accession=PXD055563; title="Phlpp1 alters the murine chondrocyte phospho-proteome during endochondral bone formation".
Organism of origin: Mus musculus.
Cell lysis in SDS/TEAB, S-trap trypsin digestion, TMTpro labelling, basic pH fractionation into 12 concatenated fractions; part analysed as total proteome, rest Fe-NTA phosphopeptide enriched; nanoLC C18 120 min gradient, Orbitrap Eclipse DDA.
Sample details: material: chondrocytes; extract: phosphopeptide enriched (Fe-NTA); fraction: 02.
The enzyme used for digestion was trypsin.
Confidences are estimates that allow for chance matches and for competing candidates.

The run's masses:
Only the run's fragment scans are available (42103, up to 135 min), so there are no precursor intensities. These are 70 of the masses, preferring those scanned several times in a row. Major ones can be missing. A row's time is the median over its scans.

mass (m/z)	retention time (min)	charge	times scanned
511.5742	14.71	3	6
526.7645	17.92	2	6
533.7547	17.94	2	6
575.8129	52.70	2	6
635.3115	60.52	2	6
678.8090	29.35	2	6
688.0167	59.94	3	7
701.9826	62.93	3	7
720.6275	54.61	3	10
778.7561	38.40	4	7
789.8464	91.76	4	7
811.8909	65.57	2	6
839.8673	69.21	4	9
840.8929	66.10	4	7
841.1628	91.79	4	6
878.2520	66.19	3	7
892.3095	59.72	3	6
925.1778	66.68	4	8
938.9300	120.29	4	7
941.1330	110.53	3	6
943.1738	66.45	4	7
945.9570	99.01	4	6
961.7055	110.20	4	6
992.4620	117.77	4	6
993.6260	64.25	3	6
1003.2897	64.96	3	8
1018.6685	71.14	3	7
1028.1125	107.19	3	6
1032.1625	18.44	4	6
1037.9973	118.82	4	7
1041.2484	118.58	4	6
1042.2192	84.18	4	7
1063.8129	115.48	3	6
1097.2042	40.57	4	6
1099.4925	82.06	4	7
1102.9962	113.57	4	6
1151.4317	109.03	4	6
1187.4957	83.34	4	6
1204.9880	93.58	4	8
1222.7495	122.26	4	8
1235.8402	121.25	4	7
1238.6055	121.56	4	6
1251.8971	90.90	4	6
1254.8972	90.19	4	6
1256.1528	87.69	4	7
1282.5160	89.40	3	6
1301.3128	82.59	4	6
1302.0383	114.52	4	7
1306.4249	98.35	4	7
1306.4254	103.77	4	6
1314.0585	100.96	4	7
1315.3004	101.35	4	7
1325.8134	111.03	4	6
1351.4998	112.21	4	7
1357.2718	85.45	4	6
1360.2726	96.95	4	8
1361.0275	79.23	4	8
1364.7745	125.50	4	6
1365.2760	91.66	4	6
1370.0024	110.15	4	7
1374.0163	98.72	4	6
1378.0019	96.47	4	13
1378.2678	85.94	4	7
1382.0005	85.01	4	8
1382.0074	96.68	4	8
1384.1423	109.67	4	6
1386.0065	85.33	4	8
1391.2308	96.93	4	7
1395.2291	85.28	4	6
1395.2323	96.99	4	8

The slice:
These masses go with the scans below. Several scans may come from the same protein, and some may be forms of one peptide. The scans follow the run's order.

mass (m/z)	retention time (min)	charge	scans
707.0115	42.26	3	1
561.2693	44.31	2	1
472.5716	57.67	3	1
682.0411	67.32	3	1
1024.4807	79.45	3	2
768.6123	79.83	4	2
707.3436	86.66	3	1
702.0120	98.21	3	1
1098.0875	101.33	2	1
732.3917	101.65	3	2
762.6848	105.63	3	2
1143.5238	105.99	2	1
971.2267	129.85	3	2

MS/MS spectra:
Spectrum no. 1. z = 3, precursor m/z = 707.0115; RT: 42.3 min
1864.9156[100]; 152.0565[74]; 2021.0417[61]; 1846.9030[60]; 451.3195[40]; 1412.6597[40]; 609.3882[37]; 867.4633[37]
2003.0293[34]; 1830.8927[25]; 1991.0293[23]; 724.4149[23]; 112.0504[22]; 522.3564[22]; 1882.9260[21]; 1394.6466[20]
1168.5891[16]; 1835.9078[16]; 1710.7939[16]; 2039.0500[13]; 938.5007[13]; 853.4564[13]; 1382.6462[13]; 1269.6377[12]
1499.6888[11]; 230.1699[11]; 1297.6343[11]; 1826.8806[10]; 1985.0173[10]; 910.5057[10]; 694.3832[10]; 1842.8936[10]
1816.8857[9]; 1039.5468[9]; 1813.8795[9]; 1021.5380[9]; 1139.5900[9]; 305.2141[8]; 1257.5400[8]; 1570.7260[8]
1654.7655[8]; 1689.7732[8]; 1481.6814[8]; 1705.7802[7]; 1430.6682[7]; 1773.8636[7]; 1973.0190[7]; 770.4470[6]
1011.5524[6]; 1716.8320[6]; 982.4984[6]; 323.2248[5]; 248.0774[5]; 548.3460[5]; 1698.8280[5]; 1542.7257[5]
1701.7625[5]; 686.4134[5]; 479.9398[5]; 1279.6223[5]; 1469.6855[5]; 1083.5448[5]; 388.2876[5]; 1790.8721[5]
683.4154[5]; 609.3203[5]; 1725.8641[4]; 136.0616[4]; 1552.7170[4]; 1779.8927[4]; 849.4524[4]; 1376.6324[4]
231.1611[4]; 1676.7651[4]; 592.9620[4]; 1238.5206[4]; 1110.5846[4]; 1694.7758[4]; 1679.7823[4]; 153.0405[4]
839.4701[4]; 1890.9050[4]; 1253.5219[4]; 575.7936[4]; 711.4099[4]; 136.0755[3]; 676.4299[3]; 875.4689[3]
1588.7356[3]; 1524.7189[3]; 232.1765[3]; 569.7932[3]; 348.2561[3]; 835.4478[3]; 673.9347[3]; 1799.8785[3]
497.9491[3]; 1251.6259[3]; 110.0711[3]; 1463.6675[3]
Peak labels: 451.3195 is y1 | 522.3564 is y2 | 609.3882 is y3 | 724.4149 is y4 | 853.4564 is y5 | 982.4984 is y6 | 1083.5448 is y7 | 231.1611 is b1++ | 548.3460 is b2 | 711.4099 is b3 | 835.4478 is y5-H2O | 694.3832 is b3-NH3 | 867.4633 is b5-H3PO4 | 938.5007 is b6-H3PO4 | 1039.5468 is b7-H3PO4 | 1168.5891 is b8-H3PO4 | 1297.6343 is b9-H3PO4 | 1412.6597 is b10-H3PO4 | 1499.6888 is b11-H3PO4 | 1570.7260 is b12-H3PO4 | 683.4154 is a3 | 136.0755 is imm(Y) | 305.2141 is cleaved tag
Interpretation: [TMTpro]-RSYSS[Phospho]ATEEDSAK[TMTpro] (about even); alternatively [TMTpro]-RSYS[Phospho]SATEEDSAK[TMTpro] (about even)
The peaks do not settle the modification site.
Source protein: Protein SREK1IP1 (Srek1ip1, Q4V9W2)

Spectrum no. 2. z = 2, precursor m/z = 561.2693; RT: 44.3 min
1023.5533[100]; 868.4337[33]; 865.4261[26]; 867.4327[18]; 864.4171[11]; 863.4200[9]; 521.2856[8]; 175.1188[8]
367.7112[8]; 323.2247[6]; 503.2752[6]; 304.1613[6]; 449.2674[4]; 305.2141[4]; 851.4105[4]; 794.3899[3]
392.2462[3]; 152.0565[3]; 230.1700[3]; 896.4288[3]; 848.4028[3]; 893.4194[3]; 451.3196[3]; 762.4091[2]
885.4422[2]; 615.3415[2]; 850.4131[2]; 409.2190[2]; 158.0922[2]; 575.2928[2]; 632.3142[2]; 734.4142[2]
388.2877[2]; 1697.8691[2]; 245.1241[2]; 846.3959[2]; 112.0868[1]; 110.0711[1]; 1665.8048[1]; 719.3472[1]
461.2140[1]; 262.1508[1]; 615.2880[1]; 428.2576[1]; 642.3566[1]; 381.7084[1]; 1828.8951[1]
Peak labels: 175.1188 is y1 | 262.1508 is y2 | 409.2190 is y3 | 392.2462 is b1 | 449.2674 is b2 | 158.0922 is y1-NH3 | 245.1241 is y2-NH3 | 575.2928 is y5-H3PO4 | 632.3142 is y6-H3PO4 | 615.3415 is b4-H3PO4 | 762.4091 is b5-H3PO4 | 112.0868 is imm(R-NH3) | 305.2141 is cleaved tag
Interpretation: [TMTpro]-SGPS[Phospho]FSR (highly likely)
Source protein: Phosphatidylinositol 4-phosphate 5-kinase type-1 alpha (Pip5k1a, P70182)

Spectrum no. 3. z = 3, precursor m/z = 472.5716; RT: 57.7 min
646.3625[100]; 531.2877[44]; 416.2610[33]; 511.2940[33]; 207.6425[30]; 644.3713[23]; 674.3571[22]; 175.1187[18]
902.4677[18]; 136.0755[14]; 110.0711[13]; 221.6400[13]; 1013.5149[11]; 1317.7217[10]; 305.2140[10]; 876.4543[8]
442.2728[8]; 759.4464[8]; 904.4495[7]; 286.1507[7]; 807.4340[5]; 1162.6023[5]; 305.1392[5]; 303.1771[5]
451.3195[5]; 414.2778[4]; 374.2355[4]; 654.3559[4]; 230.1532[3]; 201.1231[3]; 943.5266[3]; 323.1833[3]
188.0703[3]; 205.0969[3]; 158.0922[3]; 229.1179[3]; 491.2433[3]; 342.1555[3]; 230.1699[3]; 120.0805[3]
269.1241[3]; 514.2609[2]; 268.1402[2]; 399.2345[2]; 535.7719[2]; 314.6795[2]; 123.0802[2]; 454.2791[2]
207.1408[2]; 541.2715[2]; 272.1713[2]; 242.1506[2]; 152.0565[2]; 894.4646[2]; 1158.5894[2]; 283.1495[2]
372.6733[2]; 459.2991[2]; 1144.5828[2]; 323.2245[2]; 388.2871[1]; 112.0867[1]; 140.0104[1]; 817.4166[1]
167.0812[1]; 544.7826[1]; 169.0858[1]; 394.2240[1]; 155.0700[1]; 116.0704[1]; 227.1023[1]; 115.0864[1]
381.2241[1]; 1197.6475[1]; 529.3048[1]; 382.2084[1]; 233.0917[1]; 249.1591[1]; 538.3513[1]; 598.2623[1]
Peak labels: 175.1187 is y1 | 303.1771 is y2 | 416.2610 is y3 | 531.2877 is y4 | 644.3713 is y5 | 807.4340 is y6 | 442.2728 is b1 | 221.6400 is b1++ | 305.1392 is b2++ | 158.0922 is y1-NH3 | 286.1507 is y2-NH3 | 399.2345 is y3-NH3 | 514.2609 is y4-NH3 | 876.4543 is y7-H3PO4 | 511.2940 is b2-H3PO4 | 674.3571 is b3-H3PO4 | 394.2240 is b4-H3PO4++ | 902.4677 is b5-H3PO4 | 414.2778 is a1 | 201.1231 is int ID-CO | 229.1179 is int ID | 242.1506 is int LQ | 110.0711 is imm(H) | 112.0867 is imm(R-NH3) | 136.0755 is imm(Y) | 305.2140 is cleaved tag
Interpretation: [TMTpro]-HS[Phospho]YIDLQR (almost certain)
Source protein: Family with sequence similarity 171, member A1 (Fam171a1, A2ATK9)

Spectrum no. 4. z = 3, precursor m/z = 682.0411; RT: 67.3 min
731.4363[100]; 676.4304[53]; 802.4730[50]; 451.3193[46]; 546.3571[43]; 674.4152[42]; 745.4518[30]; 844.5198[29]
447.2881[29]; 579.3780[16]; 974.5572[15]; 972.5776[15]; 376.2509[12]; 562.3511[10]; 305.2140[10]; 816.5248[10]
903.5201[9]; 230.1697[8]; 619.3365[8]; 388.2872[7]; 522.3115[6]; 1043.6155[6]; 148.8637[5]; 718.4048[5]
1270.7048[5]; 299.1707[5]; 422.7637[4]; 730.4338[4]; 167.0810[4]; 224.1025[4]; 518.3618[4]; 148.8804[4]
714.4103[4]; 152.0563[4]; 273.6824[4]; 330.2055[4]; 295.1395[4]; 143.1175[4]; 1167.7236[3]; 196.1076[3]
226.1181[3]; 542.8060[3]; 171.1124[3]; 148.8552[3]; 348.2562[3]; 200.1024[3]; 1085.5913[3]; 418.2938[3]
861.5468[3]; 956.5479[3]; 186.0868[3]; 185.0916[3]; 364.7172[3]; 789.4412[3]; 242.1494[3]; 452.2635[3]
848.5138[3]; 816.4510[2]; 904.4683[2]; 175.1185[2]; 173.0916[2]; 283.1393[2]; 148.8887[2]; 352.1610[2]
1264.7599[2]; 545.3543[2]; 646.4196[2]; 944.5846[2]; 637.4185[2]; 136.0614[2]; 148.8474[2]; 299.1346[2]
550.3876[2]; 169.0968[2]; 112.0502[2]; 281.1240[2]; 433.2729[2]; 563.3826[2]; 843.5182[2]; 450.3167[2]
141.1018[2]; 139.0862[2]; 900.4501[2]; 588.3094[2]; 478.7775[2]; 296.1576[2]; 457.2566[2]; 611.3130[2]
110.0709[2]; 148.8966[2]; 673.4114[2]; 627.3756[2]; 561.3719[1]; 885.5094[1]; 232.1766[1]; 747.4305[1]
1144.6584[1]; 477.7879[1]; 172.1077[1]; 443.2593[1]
Peak labels: 451.3193 is y1 | 579.3780 is y2 | 676.4304 is y3 | 900.4501 is y5 | 376.2509 is b1 | 447.2881 is b2 | 546.3571 is b3 | 674.4152 is b4 | 731.4363 is b5 | 844.5198 is b6 | 972.5776 is b7 | 1043.6155 is b8 | 1144.6584 is b9 | 562.3511 is y2-NH3 | 330.2055 is y3-NH3++ | 745.4518 is y4-H3PO4 | 802.4730 is y5-H3PO4 | 903.5201 is y6-H3PO4 | 452.2635 is y6-H3PO4++ | 974.5572 is y7-H3PO4 | 714.4103 is b5-NH3 | 1270.7048 is b11-H3PO4 | 348.2562 is a1 | 518.3618 is a3 | 646.4196 is a4 | 816.5248 is a6 | 944.5846 is a7 | 143.1175 is int AV-CO | 171.1124 is int AV | 172.1077 is int QA-CO | 173.0916 is int AT | 186.0868 is int QG | 200.1024 is int QA | 226.1181 is int PQ | 242.1494 is int LQ | 299.1707 is int AVQ | 305.2140 is cleaved tag
Interpretation: [TMTpro]-AAVQGLQATGS[Phospho]PQK[TMTpro] (almost certain)
Source protein: Zinc finger protein 213 (Zfp213, E9QAW0)

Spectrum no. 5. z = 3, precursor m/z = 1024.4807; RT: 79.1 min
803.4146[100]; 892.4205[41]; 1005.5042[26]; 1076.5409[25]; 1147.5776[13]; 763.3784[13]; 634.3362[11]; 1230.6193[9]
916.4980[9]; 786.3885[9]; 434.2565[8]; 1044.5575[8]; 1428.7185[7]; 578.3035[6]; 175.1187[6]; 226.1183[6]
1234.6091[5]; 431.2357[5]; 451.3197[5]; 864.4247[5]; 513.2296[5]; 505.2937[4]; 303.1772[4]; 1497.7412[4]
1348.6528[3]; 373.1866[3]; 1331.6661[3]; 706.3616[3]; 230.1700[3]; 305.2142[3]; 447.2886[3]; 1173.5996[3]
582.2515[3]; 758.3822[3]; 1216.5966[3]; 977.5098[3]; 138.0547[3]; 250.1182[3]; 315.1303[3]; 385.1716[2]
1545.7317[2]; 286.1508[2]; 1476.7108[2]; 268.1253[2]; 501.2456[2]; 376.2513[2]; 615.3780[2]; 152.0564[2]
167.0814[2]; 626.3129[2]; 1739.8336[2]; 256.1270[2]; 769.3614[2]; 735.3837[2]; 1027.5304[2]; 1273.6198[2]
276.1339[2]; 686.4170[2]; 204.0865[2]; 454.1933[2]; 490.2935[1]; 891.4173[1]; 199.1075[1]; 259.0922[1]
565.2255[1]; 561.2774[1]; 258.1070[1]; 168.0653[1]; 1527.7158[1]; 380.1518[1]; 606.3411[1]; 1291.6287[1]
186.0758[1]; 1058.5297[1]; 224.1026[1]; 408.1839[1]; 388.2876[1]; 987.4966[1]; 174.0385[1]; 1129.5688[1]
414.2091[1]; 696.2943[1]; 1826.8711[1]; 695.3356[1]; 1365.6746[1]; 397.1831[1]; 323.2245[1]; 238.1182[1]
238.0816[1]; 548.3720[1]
Peak labels: 175.1187 is y1 | 303.1772 is y2 | 431.2357 is y3 | 578.3035 is y4 | 706.3616 is y5 | 803.4146 is y6 | 916.4980 is y7 | 1044.5575 is y8 | 1173.5996 is y9 | 1230.6193 is y10 | 1331.6661 is y11 | 1428.7185 is y12 | 434.2565 is b1 | 505.2937 is b2 | 634.3362 is b3 | 763.3784 is b4 | 892.4205 is b5 | 1005.5042 is b6 | 1076.5409 is b7 | 1147.5776 is b8 | 1234.6091 is b9 | 1291.6287 is b10 | 1348.6528 is b11 | 1476.7108 is b12 | 286.1508 is y2-NH3 | 414.2091 is y3-NH3 | 561.2774 is y4-NH3 | 786.3885 is y6-NH3 | 1027.5304 is y8-NH3 | 1497.7412 is y13-H3PO4 | 1739.8336 is y16-H3PO4 | 1826.8711 is y17-H3PO4 | 987.4966 is b6-H2O | 1058.5297 is b7-H2O | 1129.5688 is b8-H2O | 1216.5966 is b9-H2O | 1273.6198 is b10-H2O | 1545.7317 is b13-H3PO4 | 606.3411 is a3 | 735.3837 is a4 | 864.4247 is a5 | 977.5098 is a6 | 199.1075 is int PT | 226.1183 is int PQ | 238.1182 is int PTG-H2O | 256.1270 is int PTG | 258.1070 is int EQ | 259.0922 is int EE | 276.1339 is int QF | 315.1303 is int GEQ | 373.1866 is int PQF | 385.1716 is int PTGE | 501.2456 is int PQFQ | 513.2296 is int PTGEQ | 626.3129 is int PTGEQI | 305.2142 is cleaved tag
Interpretation: [TMTpro]-EAEEELAASGGQS[Phospho]PTGEQIPQFQQR (almost certain)
Source protein: Microtubule-actin cross-linking factor 1, isoforms 1/2/3/4 (Macf1, Q9QXZ0)

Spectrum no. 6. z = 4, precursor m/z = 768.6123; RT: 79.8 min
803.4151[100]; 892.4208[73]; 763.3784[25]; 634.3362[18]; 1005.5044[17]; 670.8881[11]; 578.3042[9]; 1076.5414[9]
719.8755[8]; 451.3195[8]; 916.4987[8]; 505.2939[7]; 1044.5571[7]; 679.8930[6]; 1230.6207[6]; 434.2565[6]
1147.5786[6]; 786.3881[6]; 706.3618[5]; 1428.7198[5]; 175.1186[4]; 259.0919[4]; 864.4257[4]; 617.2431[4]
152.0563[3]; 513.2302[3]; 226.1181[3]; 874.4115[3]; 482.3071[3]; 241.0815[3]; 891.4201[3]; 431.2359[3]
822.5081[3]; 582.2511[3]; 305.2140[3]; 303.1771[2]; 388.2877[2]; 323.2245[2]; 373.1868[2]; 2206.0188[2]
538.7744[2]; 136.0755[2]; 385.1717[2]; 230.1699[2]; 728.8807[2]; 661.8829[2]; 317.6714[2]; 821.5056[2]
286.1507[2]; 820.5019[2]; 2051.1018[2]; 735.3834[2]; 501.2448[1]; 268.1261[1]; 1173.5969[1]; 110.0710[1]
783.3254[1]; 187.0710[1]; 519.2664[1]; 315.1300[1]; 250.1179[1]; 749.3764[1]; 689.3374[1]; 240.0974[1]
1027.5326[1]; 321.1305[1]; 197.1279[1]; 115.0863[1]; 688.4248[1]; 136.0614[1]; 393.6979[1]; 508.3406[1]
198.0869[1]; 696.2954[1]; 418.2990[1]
Same neutral mass as scan 5, in a different charge state. Shared peaks include scan 5's y4, y5, y6, y7, y8, y9, y10 and y12.
Peak labels: 175.1186 is y1 | 303.1771 is y2 | 431.2359 is y3 | 578.3042 is y4 | 706.3618 is y5 | 803.4151 is y6 | 916.4987 is y7 | 1044.5571 is y8 | 1173.5969 is y9 | 1230.6207 is y10 | 1428.7198 is y12 | 434.2565 is b1 | 505.2939 is b2 | 634.3362 is b3 | 763.3784 is b4 | 892.4208 is b5 | 1005.5044 is b6 | 1076.5414 is b7 | 1147.5786 is b8 | 286.1507 is y2-NH3 | 689.3374 is y5-NH3 | 786.3881 is y6-NH3 | 393.6979 is y6-NH3++ | 1027.5326 is y8-NH3 | 749.3764 is y13-H3PO4++ | 874.4115 is b5-H2O | 735.3834 is a4 | 864.4257 is a5 | 187.0710 is int GE | 226.1181 is int PQ | 241.0815 is int EE-H2O | 259.0919 is int EE | 315.1300 is int GEQ | 373.1868 is int PQF | 385.1717 is int PTGE | 501.2448 is int PQFQ | 513.2302 is int PTGEQ | 305.2140 is cleaved tag
Interpretation: [TMTpro]-EAEEELAASGGQS[Phospho]PTGEQIPQFQQR (highly likely)
Source protein: Microtubule-actin cross-linking factor 1, isoforms 1/2/3/4 (Macf1, Q9QXZ0)

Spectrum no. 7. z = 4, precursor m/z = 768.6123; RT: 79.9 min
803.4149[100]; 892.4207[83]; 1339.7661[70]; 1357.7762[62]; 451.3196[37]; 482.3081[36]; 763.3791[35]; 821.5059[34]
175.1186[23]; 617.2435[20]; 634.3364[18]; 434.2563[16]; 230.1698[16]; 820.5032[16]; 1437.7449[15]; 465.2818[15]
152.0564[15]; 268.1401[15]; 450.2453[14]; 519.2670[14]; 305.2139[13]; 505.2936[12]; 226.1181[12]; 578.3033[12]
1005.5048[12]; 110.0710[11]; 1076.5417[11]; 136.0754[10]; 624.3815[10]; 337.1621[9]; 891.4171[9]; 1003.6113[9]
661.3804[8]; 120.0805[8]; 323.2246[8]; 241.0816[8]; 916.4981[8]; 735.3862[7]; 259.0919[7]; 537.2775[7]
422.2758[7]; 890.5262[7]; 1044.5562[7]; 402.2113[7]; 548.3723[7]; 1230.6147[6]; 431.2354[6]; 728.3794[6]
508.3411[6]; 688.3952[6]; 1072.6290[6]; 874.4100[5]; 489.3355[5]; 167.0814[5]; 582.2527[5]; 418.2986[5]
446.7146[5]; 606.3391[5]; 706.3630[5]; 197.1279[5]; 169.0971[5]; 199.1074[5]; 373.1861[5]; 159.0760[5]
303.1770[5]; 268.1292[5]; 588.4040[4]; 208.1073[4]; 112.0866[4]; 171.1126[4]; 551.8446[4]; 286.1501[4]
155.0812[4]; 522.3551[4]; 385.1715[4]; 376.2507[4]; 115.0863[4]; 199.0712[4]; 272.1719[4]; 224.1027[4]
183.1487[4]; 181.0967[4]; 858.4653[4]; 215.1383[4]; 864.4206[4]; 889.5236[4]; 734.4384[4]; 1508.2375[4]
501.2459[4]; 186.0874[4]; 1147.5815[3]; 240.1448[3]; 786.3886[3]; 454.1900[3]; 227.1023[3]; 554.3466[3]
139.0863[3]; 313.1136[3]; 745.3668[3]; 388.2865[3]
Same precursor as scan 6 and at about the same time. The peaks in common include scan 6's y2, y3, y4, y5, y6, y7, y8 and y10.
Peak labels: 175.1186 is y1 | 303.1770 is y2 | 431.2354 is y3 | 578.3033 is y4 | 706.3630 is y5 | 803.4149 is y6 | 402.2113 is y6++ | 916.4981 is y7 | 1044.5562 is y8 | 1230.6147 is y10 | 434.2563 is b1 | 505.2936 is b2 | 634.3364 is b3 | 763.3791 is b4 | 892.4207 is b5 | 1005.5048 is b6 | 1076.5417 is b7 | 1147.5815 is b8 | 286.1501 is y2-NH3 | 786.3886 is y6-NH3 | 745.3668 is b4-H2O | 874.4100 is b5-H2O | 606.3391 is a3 | 735.3862 is a4 | 864.4206 is a5 | 373.1861 is int PQF | 385.1715 is int PTGE | 501.2459 is int PQFQ | 112.0866 is imm(R-NH3) | 120.0805 is imm(F) | 305.2139 is cleaved tag
Interpretation: [TMTpro]-EAEEELAASGGQS[Phospho]PTGEQIPQFQQR (more likely than not); alternatively [TMTpro]-EAEEELAAS[Phospho]GGQSPTGEQIPQFQQR (less likely); alternatively [TMTpro]-EAEEELAASGGQSPT[Phospho]GEQIPQFQQR (less likely)
The peaks do not settle the modification site.
Source protein: Microtubule-actin cross-linking factor 1, isoforms 1/2/3/4 (Macf1, Q9QXZ0)

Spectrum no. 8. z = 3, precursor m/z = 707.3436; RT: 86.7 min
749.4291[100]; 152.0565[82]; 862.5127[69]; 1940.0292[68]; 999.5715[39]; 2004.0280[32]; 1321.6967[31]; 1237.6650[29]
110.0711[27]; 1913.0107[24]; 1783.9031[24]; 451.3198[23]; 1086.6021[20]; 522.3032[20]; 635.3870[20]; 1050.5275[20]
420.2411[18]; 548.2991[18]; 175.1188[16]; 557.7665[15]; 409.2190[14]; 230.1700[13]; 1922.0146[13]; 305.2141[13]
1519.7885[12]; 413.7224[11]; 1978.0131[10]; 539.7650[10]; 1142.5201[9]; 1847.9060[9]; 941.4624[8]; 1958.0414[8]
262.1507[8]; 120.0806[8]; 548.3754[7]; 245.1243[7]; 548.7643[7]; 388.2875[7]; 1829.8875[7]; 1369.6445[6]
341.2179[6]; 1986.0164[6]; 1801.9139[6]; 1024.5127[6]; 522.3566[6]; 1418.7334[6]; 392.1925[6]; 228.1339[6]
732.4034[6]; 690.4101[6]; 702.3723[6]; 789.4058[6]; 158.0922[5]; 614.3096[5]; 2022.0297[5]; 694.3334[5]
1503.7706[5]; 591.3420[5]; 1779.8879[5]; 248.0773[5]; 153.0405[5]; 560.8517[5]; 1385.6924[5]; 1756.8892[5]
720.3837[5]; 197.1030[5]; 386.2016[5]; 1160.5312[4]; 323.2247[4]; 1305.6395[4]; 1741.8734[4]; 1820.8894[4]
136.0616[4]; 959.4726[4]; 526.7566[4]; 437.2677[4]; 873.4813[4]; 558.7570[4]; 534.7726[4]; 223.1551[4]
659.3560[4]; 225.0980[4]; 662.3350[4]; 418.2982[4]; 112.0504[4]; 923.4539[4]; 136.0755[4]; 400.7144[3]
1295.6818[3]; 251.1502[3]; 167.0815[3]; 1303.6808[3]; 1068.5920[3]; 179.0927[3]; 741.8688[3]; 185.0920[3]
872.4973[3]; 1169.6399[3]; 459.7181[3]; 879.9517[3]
Peak labels: 175.1188 is y1 | 262.1507 is y2 | 409.2190 is y3 | 522.3032 is y4 | 635.3870 is y5 | 749.4291 is y6 | 862.5127 is y7 | 999.5715 is y8 | 1086.6021 is y9 | 420.2411 is b1 | 548.2991 is b2 | 720.3837 is b4 | 158.0922 is y1-NH3 | 245.1243 is y2-NH3 | 392.1925 is y3-NH3 | 732.4034 is y6-NH3 | 1068.5920 is y9-H2O | 1169.6399 is y10-CH4SO | 702.3723 is b4-H2O | 789.4058 is b5-H3PO4 | 1160.5312 is b8-H3PO4 | 694.3334 is b10-H3PO4++ | 591.3420 is a3 | 341.2179 is int INL | 110.0711 is imm(H) | 120.0806 is imm(F) | 305.2141 is cleaved tag
Interpretation: [TMTpro]-DQATS[Phospho]M[Oxidation]SHINLLFSR (highly likely); alternatively [TMTpro]-DQAT[Phospho]SM[Oxidation]SHINLLFSR (less likely)
The peaks do not settle the modification site.
Source protein: Family with sequence similarity 171, member A1 (Fam171a1, A2ATK9)

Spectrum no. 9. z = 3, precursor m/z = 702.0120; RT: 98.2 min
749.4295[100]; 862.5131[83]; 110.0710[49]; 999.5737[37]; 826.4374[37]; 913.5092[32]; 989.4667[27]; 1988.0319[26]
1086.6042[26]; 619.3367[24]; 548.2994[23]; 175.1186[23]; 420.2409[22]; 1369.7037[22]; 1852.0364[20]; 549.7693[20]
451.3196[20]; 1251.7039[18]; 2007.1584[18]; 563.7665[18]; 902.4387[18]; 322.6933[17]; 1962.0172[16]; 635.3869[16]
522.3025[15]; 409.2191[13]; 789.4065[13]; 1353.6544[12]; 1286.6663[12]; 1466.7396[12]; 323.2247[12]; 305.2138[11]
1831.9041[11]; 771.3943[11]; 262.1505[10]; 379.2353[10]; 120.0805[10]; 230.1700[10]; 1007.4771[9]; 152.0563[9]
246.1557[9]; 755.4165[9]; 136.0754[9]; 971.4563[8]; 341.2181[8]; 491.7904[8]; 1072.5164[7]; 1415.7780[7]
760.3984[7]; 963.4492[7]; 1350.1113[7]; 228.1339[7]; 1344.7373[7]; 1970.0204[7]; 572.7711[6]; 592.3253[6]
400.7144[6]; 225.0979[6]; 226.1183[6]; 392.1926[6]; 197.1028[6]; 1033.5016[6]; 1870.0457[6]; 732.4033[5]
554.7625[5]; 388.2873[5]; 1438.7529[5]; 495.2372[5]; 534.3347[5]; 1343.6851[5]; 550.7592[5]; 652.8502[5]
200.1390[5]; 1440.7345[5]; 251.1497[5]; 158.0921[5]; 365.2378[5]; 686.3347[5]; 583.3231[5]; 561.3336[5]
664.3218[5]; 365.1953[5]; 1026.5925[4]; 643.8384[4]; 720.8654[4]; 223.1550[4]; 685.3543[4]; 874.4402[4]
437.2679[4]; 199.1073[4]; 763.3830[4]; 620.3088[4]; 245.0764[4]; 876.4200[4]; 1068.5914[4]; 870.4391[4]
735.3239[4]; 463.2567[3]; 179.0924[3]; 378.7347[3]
Against scan 8, this peptide measures about 15.99 Da lighter. The peaks in common include that scan's y2, y3, y4, y5, y6, y7, y8 and y9.
Peak labels: 175.1186 is y1 | 262.1505 is y2 | 409.2191 is y3 | 522.3025 is y4 | 635.3869 is y5 | 749.4295 is y6 | 862.5131 is y7 | 999.5737 is y8 | 1086.6042 is y9 | 420.2409 is b1 | 548.2994 is b2 | 619.3367 is b3 | 735.3239 is b10++ | 158.0921 is y1-NH3 | 392.1926 is y3-NH3 | 732.4033 is y6-NH3 | 1068.5914 is y9-H2O | 1286.6663 is y11-H3PO4 | 643.8384 is y11-H3PO4++ | 789.4065 is b5-H3PO4 | 1007.4771 is b7-H3PO4 | 572.7711 is b8-H3PO4++ | 686.3347 is b10-H3PO4++ | 197.1028 is int SH-CO | 200.1390 is int IN-CO | 223.1550 is int HI-CO | 225.0979 is int SH | 228.1339 is int IN | 251.1497 is int HI | 341.2181 is int INL | 365.1953 is int HIN | 110.0710 is imm(H) | 120.0805 is imm(F) | 305.2138 is cleaved tag
Interpretation: [TMTpro]-DQATS[Phospho]MSHINLLFSR (highly likely); alternatively [TMTpro]-DQAT[Phospho]SMSHINLLFSR (less likely)
The peaks do not settle the modification site.
Source protein: Family with sequence similarity 171, member A1 (Fam171a1, A2ATK9)

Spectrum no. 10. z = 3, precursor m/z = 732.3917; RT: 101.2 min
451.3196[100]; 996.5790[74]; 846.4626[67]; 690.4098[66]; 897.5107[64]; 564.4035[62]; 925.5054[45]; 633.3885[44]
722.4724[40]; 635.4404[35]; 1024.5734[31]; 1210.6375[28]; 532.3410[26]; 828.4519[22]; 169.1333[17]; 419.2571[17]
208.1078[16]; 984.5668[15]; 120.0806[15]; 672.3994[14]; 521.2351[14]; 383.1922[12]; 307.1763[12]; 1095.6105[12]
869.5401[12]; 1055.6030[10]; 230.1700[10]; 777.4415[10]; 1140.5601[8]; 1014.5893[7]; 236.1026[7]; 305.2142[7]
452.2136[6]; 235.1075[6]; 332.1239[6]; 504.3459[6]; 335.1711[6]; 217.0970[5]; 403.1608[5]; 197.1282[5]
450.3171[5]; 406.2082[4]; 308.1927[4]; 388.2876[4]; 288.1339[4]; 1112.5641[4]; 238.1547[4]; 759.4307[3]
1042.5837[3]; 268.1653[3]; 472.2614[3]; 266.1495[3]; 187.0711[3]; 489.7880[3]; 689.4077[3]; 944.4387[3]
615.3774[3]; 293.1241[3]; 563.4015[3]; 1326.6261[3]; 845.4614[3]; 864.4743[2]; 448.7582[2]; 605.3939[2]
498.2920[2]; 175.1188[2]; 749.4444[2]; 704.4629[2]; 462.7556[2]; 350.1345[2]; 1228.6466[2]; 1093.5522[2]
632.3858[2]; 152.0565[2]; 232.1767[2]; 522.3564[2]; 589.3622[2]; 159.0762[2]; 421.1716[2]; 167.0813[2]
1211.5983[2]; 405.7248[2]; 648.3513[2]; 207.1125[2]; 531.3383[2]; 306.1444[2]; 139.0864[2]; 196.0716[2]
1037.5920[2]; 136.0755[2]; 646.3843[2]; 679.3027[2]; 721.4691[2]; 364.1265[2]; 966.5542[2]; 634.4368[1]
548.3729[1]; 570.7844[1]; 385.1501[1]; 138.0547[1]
Peak labels: 451.3196 is y1 | 564.4035 is y2 | 635.4404 is y3 | 722.4724 is y4 | 869.5401 is y5 | 984.5668 is y6 | 1055.6030 is y7 | 419.2571 is b1 | 532.3410 is b2 | 633.3885 is b3 | 690.4098 is b4 | 777.4415 is b5 | 944.4387 is b6 | 1140.5601 is b8 | 1211.5983 is b9 | 1326.6261 is b10 | 704.4629 is y4-H2O | 966.5542 is y6-H2O | 1037.5920 is y7-H2O | 615.3774 is b3-H2O | 672.3994 is b4-H2O | 759.4307 is b5-H2O | 846.4626 is b6-H3PO4 | 1042.5837 is b8-H3PO4 | 1228.6466 is b10-H3PO4 | 504.3459 is a2 | 605.3939 is a3 | 749.4444 is a5 | 1112.5641 is a8 | 159.0762 is int TG | 169.1333 is int PV-CO | 187.0711 is int AD | 197.1282 is int PV | 207.1125 is int FS-CO | 217.0970 is int FS-H2O | 235.1075 is int FS | 268.1653 is int PVA | 288.1339 is int FSA-H2O | 306.1444 is int FSA | 332.1239 is int DFS-H2O | 350.1345 is int DFS | 364.1265 is int S[Phospho]PV | 383.1922 is int PVAD | 421.1716 is int ADFS | 120.0806 is imm(F) | 305.2142 is cleaved tag
Interpretation: [TMTpro]-NITGSS[Phospho]PVADFSAIK[TMTpro] (almost certain)
Source protein: Epidermal growth factor receptor substrate 15 (Eps15, P42567)

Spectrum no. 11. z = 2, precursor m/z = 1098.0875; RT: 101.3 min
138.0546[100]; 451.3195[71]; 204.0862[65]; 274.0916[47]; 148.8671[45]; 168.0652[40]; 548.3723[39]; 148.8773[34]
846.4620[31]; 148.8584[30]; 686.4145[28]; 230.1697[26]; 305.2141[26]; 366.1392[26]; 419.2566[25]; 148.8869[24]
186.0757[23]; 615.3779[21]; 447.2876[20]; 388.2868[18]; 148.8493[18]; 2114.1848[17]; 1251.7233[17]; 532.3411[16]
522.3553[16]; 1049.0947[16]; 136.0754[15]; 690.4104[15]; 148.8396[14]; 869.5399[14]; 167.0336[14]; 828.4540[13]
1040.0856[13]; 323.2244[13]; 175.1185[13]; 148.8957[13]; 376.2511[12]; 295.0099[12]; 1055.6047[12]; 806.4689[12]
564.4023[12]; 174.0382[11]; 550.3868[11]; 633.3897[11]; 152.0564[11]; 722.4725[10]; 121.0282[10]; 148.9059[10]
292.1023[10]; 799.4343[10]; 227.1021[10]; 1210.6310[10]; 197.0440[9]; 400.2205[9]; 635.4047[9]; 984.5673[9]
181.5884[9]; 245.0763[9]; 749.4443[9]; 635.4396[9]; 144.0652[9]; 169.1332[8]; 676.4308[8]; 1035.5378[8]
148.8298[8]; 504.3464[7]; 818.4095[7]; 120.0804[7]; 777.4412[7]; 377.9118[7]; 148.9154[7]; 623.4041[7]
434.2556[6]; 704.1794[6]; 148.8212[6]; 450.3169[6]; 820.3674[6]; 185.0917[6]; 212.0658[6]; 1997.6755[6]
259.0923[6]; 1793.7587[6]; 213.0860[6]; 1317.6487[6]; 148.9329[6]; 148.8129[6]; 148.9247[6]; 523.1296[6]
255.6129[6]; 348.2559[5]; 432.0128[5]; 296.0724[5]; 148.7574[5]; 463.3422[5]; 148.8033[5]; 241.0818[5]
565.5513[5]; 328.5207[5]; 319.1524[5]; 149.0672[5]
The same neutral mass as scan 10, at another charge and at about the same time. Shared peaks include that scan's b5, y1, y2, y3, y4, y5, y6 and y7.
Peak labels: 451.3195 is y1 | 564.4023 is y2 | 635.4396 is y3 | 722.4725 is y4 | 869.5399 is y5 | 984.5673 is y6 | 1055.6047 is y7 | 1251.7233 is y9 | 419.2566 is b1 | 532.3411 is b2 | 633.3897 is b3 | 690.4104 is b4 | 777.4412 is b5 | 615.3779 is b3-H2O | 846.4620 is b6-H3PO4 | 504.3464 is a2 | 749.4443 is a5 | 1049.0947 is p-H3PO4++ | 120.0804 is imm(F) | 305.2141 is cleaved tag
Interpretation: [TMTpro]-NITGSS[Phospho]PVADFSAIK[TMTpro] (almost certain)
Source protein: Epidermal growth factor receptor substrate 15 (Eps15, P42567)

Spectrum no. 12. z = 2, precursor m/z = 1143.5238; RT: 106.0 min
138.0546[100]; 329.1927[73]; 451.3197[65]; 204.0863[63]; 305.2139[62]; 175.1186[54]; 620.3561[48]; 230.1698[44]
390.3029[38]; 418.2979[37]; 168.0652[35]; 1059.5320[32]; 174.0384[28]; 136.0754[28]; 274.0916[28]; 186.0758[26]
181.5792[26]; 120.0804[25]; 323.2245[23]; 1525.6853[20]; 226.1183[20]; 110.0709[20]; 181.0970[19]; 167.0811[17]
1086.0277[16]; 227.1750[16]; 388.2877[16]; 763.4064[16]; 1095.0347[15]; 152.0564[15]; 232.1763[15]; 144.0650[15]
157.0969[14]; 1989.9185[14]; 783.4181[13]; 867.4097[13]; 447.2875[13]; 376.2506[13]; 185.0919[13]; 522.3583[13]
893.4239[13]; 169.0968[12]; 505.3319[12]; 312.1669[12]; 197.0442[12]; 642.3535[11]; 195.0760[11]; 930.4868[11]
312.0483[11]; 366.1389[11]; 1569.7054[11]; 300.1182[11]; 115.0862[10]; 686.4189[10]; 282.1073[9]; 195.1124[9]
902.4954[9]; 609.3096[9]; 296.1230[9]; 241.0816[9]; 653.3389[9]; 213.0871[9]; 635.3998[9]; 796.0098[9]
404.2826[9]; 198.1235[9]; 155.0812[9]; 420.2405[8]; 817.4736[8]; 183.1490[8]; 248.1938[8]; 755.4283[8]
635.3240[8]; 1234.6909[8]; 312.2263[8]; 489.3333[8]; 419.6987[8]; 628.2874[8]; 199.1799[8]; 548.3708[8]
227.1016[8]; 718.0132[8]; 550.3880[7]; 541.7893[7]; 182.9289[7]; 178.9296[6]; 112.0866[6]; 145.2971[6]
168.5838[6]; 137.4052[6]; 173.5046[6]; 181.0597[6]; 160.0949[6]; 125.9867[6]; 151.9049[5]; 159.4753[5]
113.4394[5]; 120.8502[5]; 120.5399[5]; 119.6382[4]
Peak labels: 175.1186 is y1 | 329.1927 is y3 | 418.2979 is b1 | 505.3319 is b2 | 620.3561 is b3 | 783.4181 is b4 | 930.4868 is b5 | 1059.5320 is b6 | 312.1669 is y3-NH3 | 653.3389 is y7-H3PO4 | 390.3029 is a1 | 755.4283 is a4 | 902.4954 is a5 | 112.0866 is imm(R-NH3) | 120.0804 is imm(F) | 136.0754 is imm(Y) | 305.2139 is cleaved tag
Interpretation: [TMTpro]-ISDYFEFAGGSGPGTS[Phospho]PGR (highly likely); alternatively [TMTpro]-ISDYFEFAGGS[Phospho]GPGTSPGR (less likely); alternatively [TMTpro]-ISDYFEFAGGSGPGT[Phospho]SPGR (less likely)
The peaks do not settle the modification site.
Source protein: Isoform 2 of Serine/threonine-protein kinase tousled-like 2 (Tlk2, O55047-2)

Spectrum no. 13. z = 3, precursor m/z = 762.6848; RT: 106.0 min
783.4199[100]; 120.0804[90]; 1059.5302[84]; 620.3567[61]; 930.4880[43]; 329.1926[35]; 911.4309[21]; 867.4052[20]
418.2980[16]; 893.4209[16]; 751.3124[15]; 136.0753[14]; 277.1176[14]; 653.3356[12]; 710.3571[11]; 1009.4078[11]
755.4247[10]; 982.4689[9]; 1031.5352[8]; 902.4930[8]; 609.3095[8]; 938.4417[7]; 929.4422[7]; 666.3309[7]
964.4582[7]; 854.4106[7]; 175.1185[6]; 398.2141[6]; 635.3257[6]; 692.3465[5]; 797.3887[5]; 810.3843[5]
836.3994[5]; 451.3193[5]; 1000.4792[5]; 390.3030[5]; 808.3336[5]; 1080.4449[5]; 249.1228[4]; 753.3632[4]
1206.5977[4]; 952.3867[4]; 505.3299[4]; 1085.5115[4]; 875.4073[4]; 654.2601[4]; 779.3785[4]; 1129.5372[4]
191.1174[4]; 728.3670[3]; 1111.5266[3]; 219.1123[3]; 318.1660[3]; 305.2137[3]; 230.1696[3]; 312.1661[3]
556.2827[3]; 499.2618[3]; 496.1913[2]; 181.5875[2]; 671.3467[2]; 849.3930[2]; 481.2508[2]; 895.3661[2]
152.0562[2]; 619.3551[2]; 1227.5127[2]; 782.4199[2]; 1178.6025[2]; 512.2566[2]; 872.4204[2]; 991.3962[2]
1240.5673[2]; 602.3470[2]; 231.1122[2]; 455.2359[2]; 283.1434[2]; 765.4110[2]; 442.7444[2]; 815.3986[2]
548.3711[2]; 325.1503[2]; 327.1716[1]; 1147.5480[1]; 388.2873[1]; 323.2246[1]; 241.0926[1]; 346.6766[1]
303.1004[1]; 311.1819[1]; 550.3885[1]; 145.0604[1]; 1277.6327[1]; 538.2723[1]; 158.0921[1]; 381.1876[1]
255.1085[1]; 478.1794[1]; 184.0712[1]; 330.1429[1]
The same neutral mass as scan 12, at another charge and at about the same time. Recurring here: that scan's b1, b2, b3, b4, b5, b6, y1 and y3.
Peak labels: 175.1185 is y1 | 329.1926 is y3 | 496.1913 is y4 | 654.2601 is y6 | 751.3124 is y7 | 808.3336 is y8 | 895.3661 is y9 | 952.3867 is y10 | 1009.4078 is y11 | 1080.4449 is y12 | 1227.5127 is y13 | 418.2980 is b1 | 505.3299 is b2 | 620.3567 is b3 | 783.4199 is b4 | 930.4880 is b5 | 1059.5302 is b6 | 1206.5977 is b7 | 1277.6327 is b8 | 158.0921 is y1-NH3 | 311.1819 is y3-H2O | 312.1661 is y3-NH3 | 398.2141 is y4-H3PO4 | 478.1794 is y4-H2O | 499.2618 is y5-H3PO4 | 556.2827 is y6-H3PO4 | 653.3356 is y7-H3PO4 | 327.1716 is y7-H3PO4++ | 710.3571 is y8-H3PO4 | 797.3887 is y9-H3PO4 | 854.4106 is y10-H3PO4 | 911.4309 is y11-H3PO4 | 991.3962 is y11-H2O | 982.4689 is y12-H3PO4 | 1129.5372 is y13-H3PO4 | 602.3470 is b3-H2O | 765.4110 is b4-H2O | 390.3030 is a1 | 755.4247 is a4 | 902.4930 is a5 | 1031.5352 is a6 | 1178.6025 is a7 | 145.0604 is int GS | 191.1174 is int FA-CO | 219.1123 is int FA | 249.1228 is int FE-CO | 277.1176 is int FE | 120.0804 is imm(F) | 136.0753 is imm(Y) | 305.2137 is cleaved tag
Interpretation: [TMTpro]-ISDYFEFAGGSGPGTS[Phospho]PGR (almost certain)
Source protein: Isoform 2 of Serine/threonine-protein kinase tousled-like 2 (Tlk2, O55047-2)

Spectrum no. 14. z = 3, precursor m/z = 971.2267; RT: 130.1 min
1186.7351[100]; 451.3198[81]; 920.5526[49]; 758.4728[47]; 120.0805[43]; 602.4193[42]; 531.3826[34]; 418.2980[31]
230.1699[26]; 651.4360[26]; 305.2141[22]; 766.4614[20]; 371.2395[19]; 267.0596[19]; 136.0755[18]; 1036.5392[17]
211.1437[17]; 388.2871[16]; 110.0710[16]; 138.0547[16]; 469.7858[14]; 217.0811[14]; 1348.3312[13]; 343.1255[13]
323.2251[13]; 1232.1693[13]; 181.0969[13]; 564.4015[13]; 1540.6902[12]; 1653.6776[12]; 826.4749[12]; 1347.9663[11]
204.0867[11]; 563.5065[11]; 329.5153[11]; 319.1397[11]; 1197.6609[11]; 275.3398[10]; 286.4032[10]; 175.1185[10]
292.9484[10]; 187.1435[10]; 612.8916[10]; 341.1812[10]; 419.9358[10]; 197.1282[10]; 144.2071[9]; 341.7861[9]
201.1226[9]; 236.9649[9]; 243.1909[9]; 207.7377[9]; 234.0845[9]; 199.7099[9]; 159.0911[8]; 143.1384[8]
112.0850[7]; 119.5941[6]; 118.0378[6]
Peak labels: 451.3198 is y1 | 564.4015 is y2 | 651.4360 is y3 | 766.4614 is y4 | 1186.7351 is y8 | 418.2980 is b1 | 531.3826 is b2 | 602.4193 is b3 | 920.5526 is y15-H2O++ | 758.4728 is b5-H3PO4 | 1036.5392 is b7-H2O | 201.1226 is int IS | 211.1437 is int PL | 305.2141 is cleaved tag
Interpretation: [TMTpro]-LIASS[Phospho]PTLISGITSPPLLDSIK[TMTpro] (more likely than not); alternatively [TMTpro]-LIAS[Phospho]SPTLISGITSPPLLDSIK[TMTpro] (less likely)
The peaks do not settle the modification site.
Source protein: Zinc finger protein 362 (Zfp362, B1ASA5)

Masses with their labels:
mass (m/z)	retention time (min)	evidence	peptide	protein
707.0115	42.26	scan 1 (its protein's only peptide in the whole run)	[TMTpro]-RSYSS[Phospho]ATEEDSAK[TMTpro] (site uncertain)	Srek1ip1 (rests on one peptide)
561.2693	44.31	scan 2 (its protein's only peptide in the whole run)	[TMTpro]-SGPS[Phospho]FSR	Pip5k1a (rests on one peptide)
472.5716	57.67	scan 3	[TMTpro]-HS[Phospho]YIDLQR	Fam171a1
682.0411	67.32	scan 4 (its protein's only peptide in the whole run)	[TMTpro]-AAVQGLQATGS[Phospho]PQK[TMTpro]	Zfp213 (rests on one peptide)
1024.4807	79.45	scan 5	[TMTpro]-EAEEELAASGGQS[Phospho]PTGEQIPQFQQR	Macf1
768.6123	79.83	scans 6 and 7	[TMTpro]-EAEEELAASGGQS[Phospho]PTGEQIPQFQQR	Macf1
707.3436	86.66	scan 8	[TMTpro]-DQATS[Phospho]M[Oxidation]SHINLLFSR (site uncertain)	Fam171a1
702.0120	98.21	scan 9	[TMTpro]-DQATS[Phospho]MSHINLLFSR (site uncertain)	Fam171a1
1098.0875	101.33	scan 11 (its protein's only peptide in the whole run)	[TMTpro]-NITGSS[Phospho]PVADFSAIK[TMTpro]	Eps15 (rests on one peptide)
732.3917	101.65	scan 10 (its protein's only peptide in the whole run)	[TMTpro]-NITGSS[Phospho]PVADFSAIK[TMTpro]	Eps15 (rests on one peptide)
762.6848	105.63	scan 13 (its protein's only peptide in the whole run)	[TMTpro]-ISDYFEFAGGSGPGTS[Phospho]PGR	Tlk2 (rests on one peptide)
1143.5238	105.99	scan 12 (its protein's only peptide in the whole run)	[TMTpro]-ISDYFEFAGGSGPGTS[Phospho]PGR (site uncertain)	Tlk2 (rests on one peptide)
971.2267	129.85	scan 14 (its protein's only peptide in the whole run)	[TMTpro]-LIASS[Phospho]PTLISGITSPPLLDSIK[TMTpro] (site uncertain)	Zfp362 (rests on one peptide)

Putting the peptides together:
- Scans 3, 8 and 9: 2 peptides of Family with sequence similarity 171, member A1 (Fam171a1, A2ATK9). These scans cover residues 354-368 and 722-729 of its 892 residues.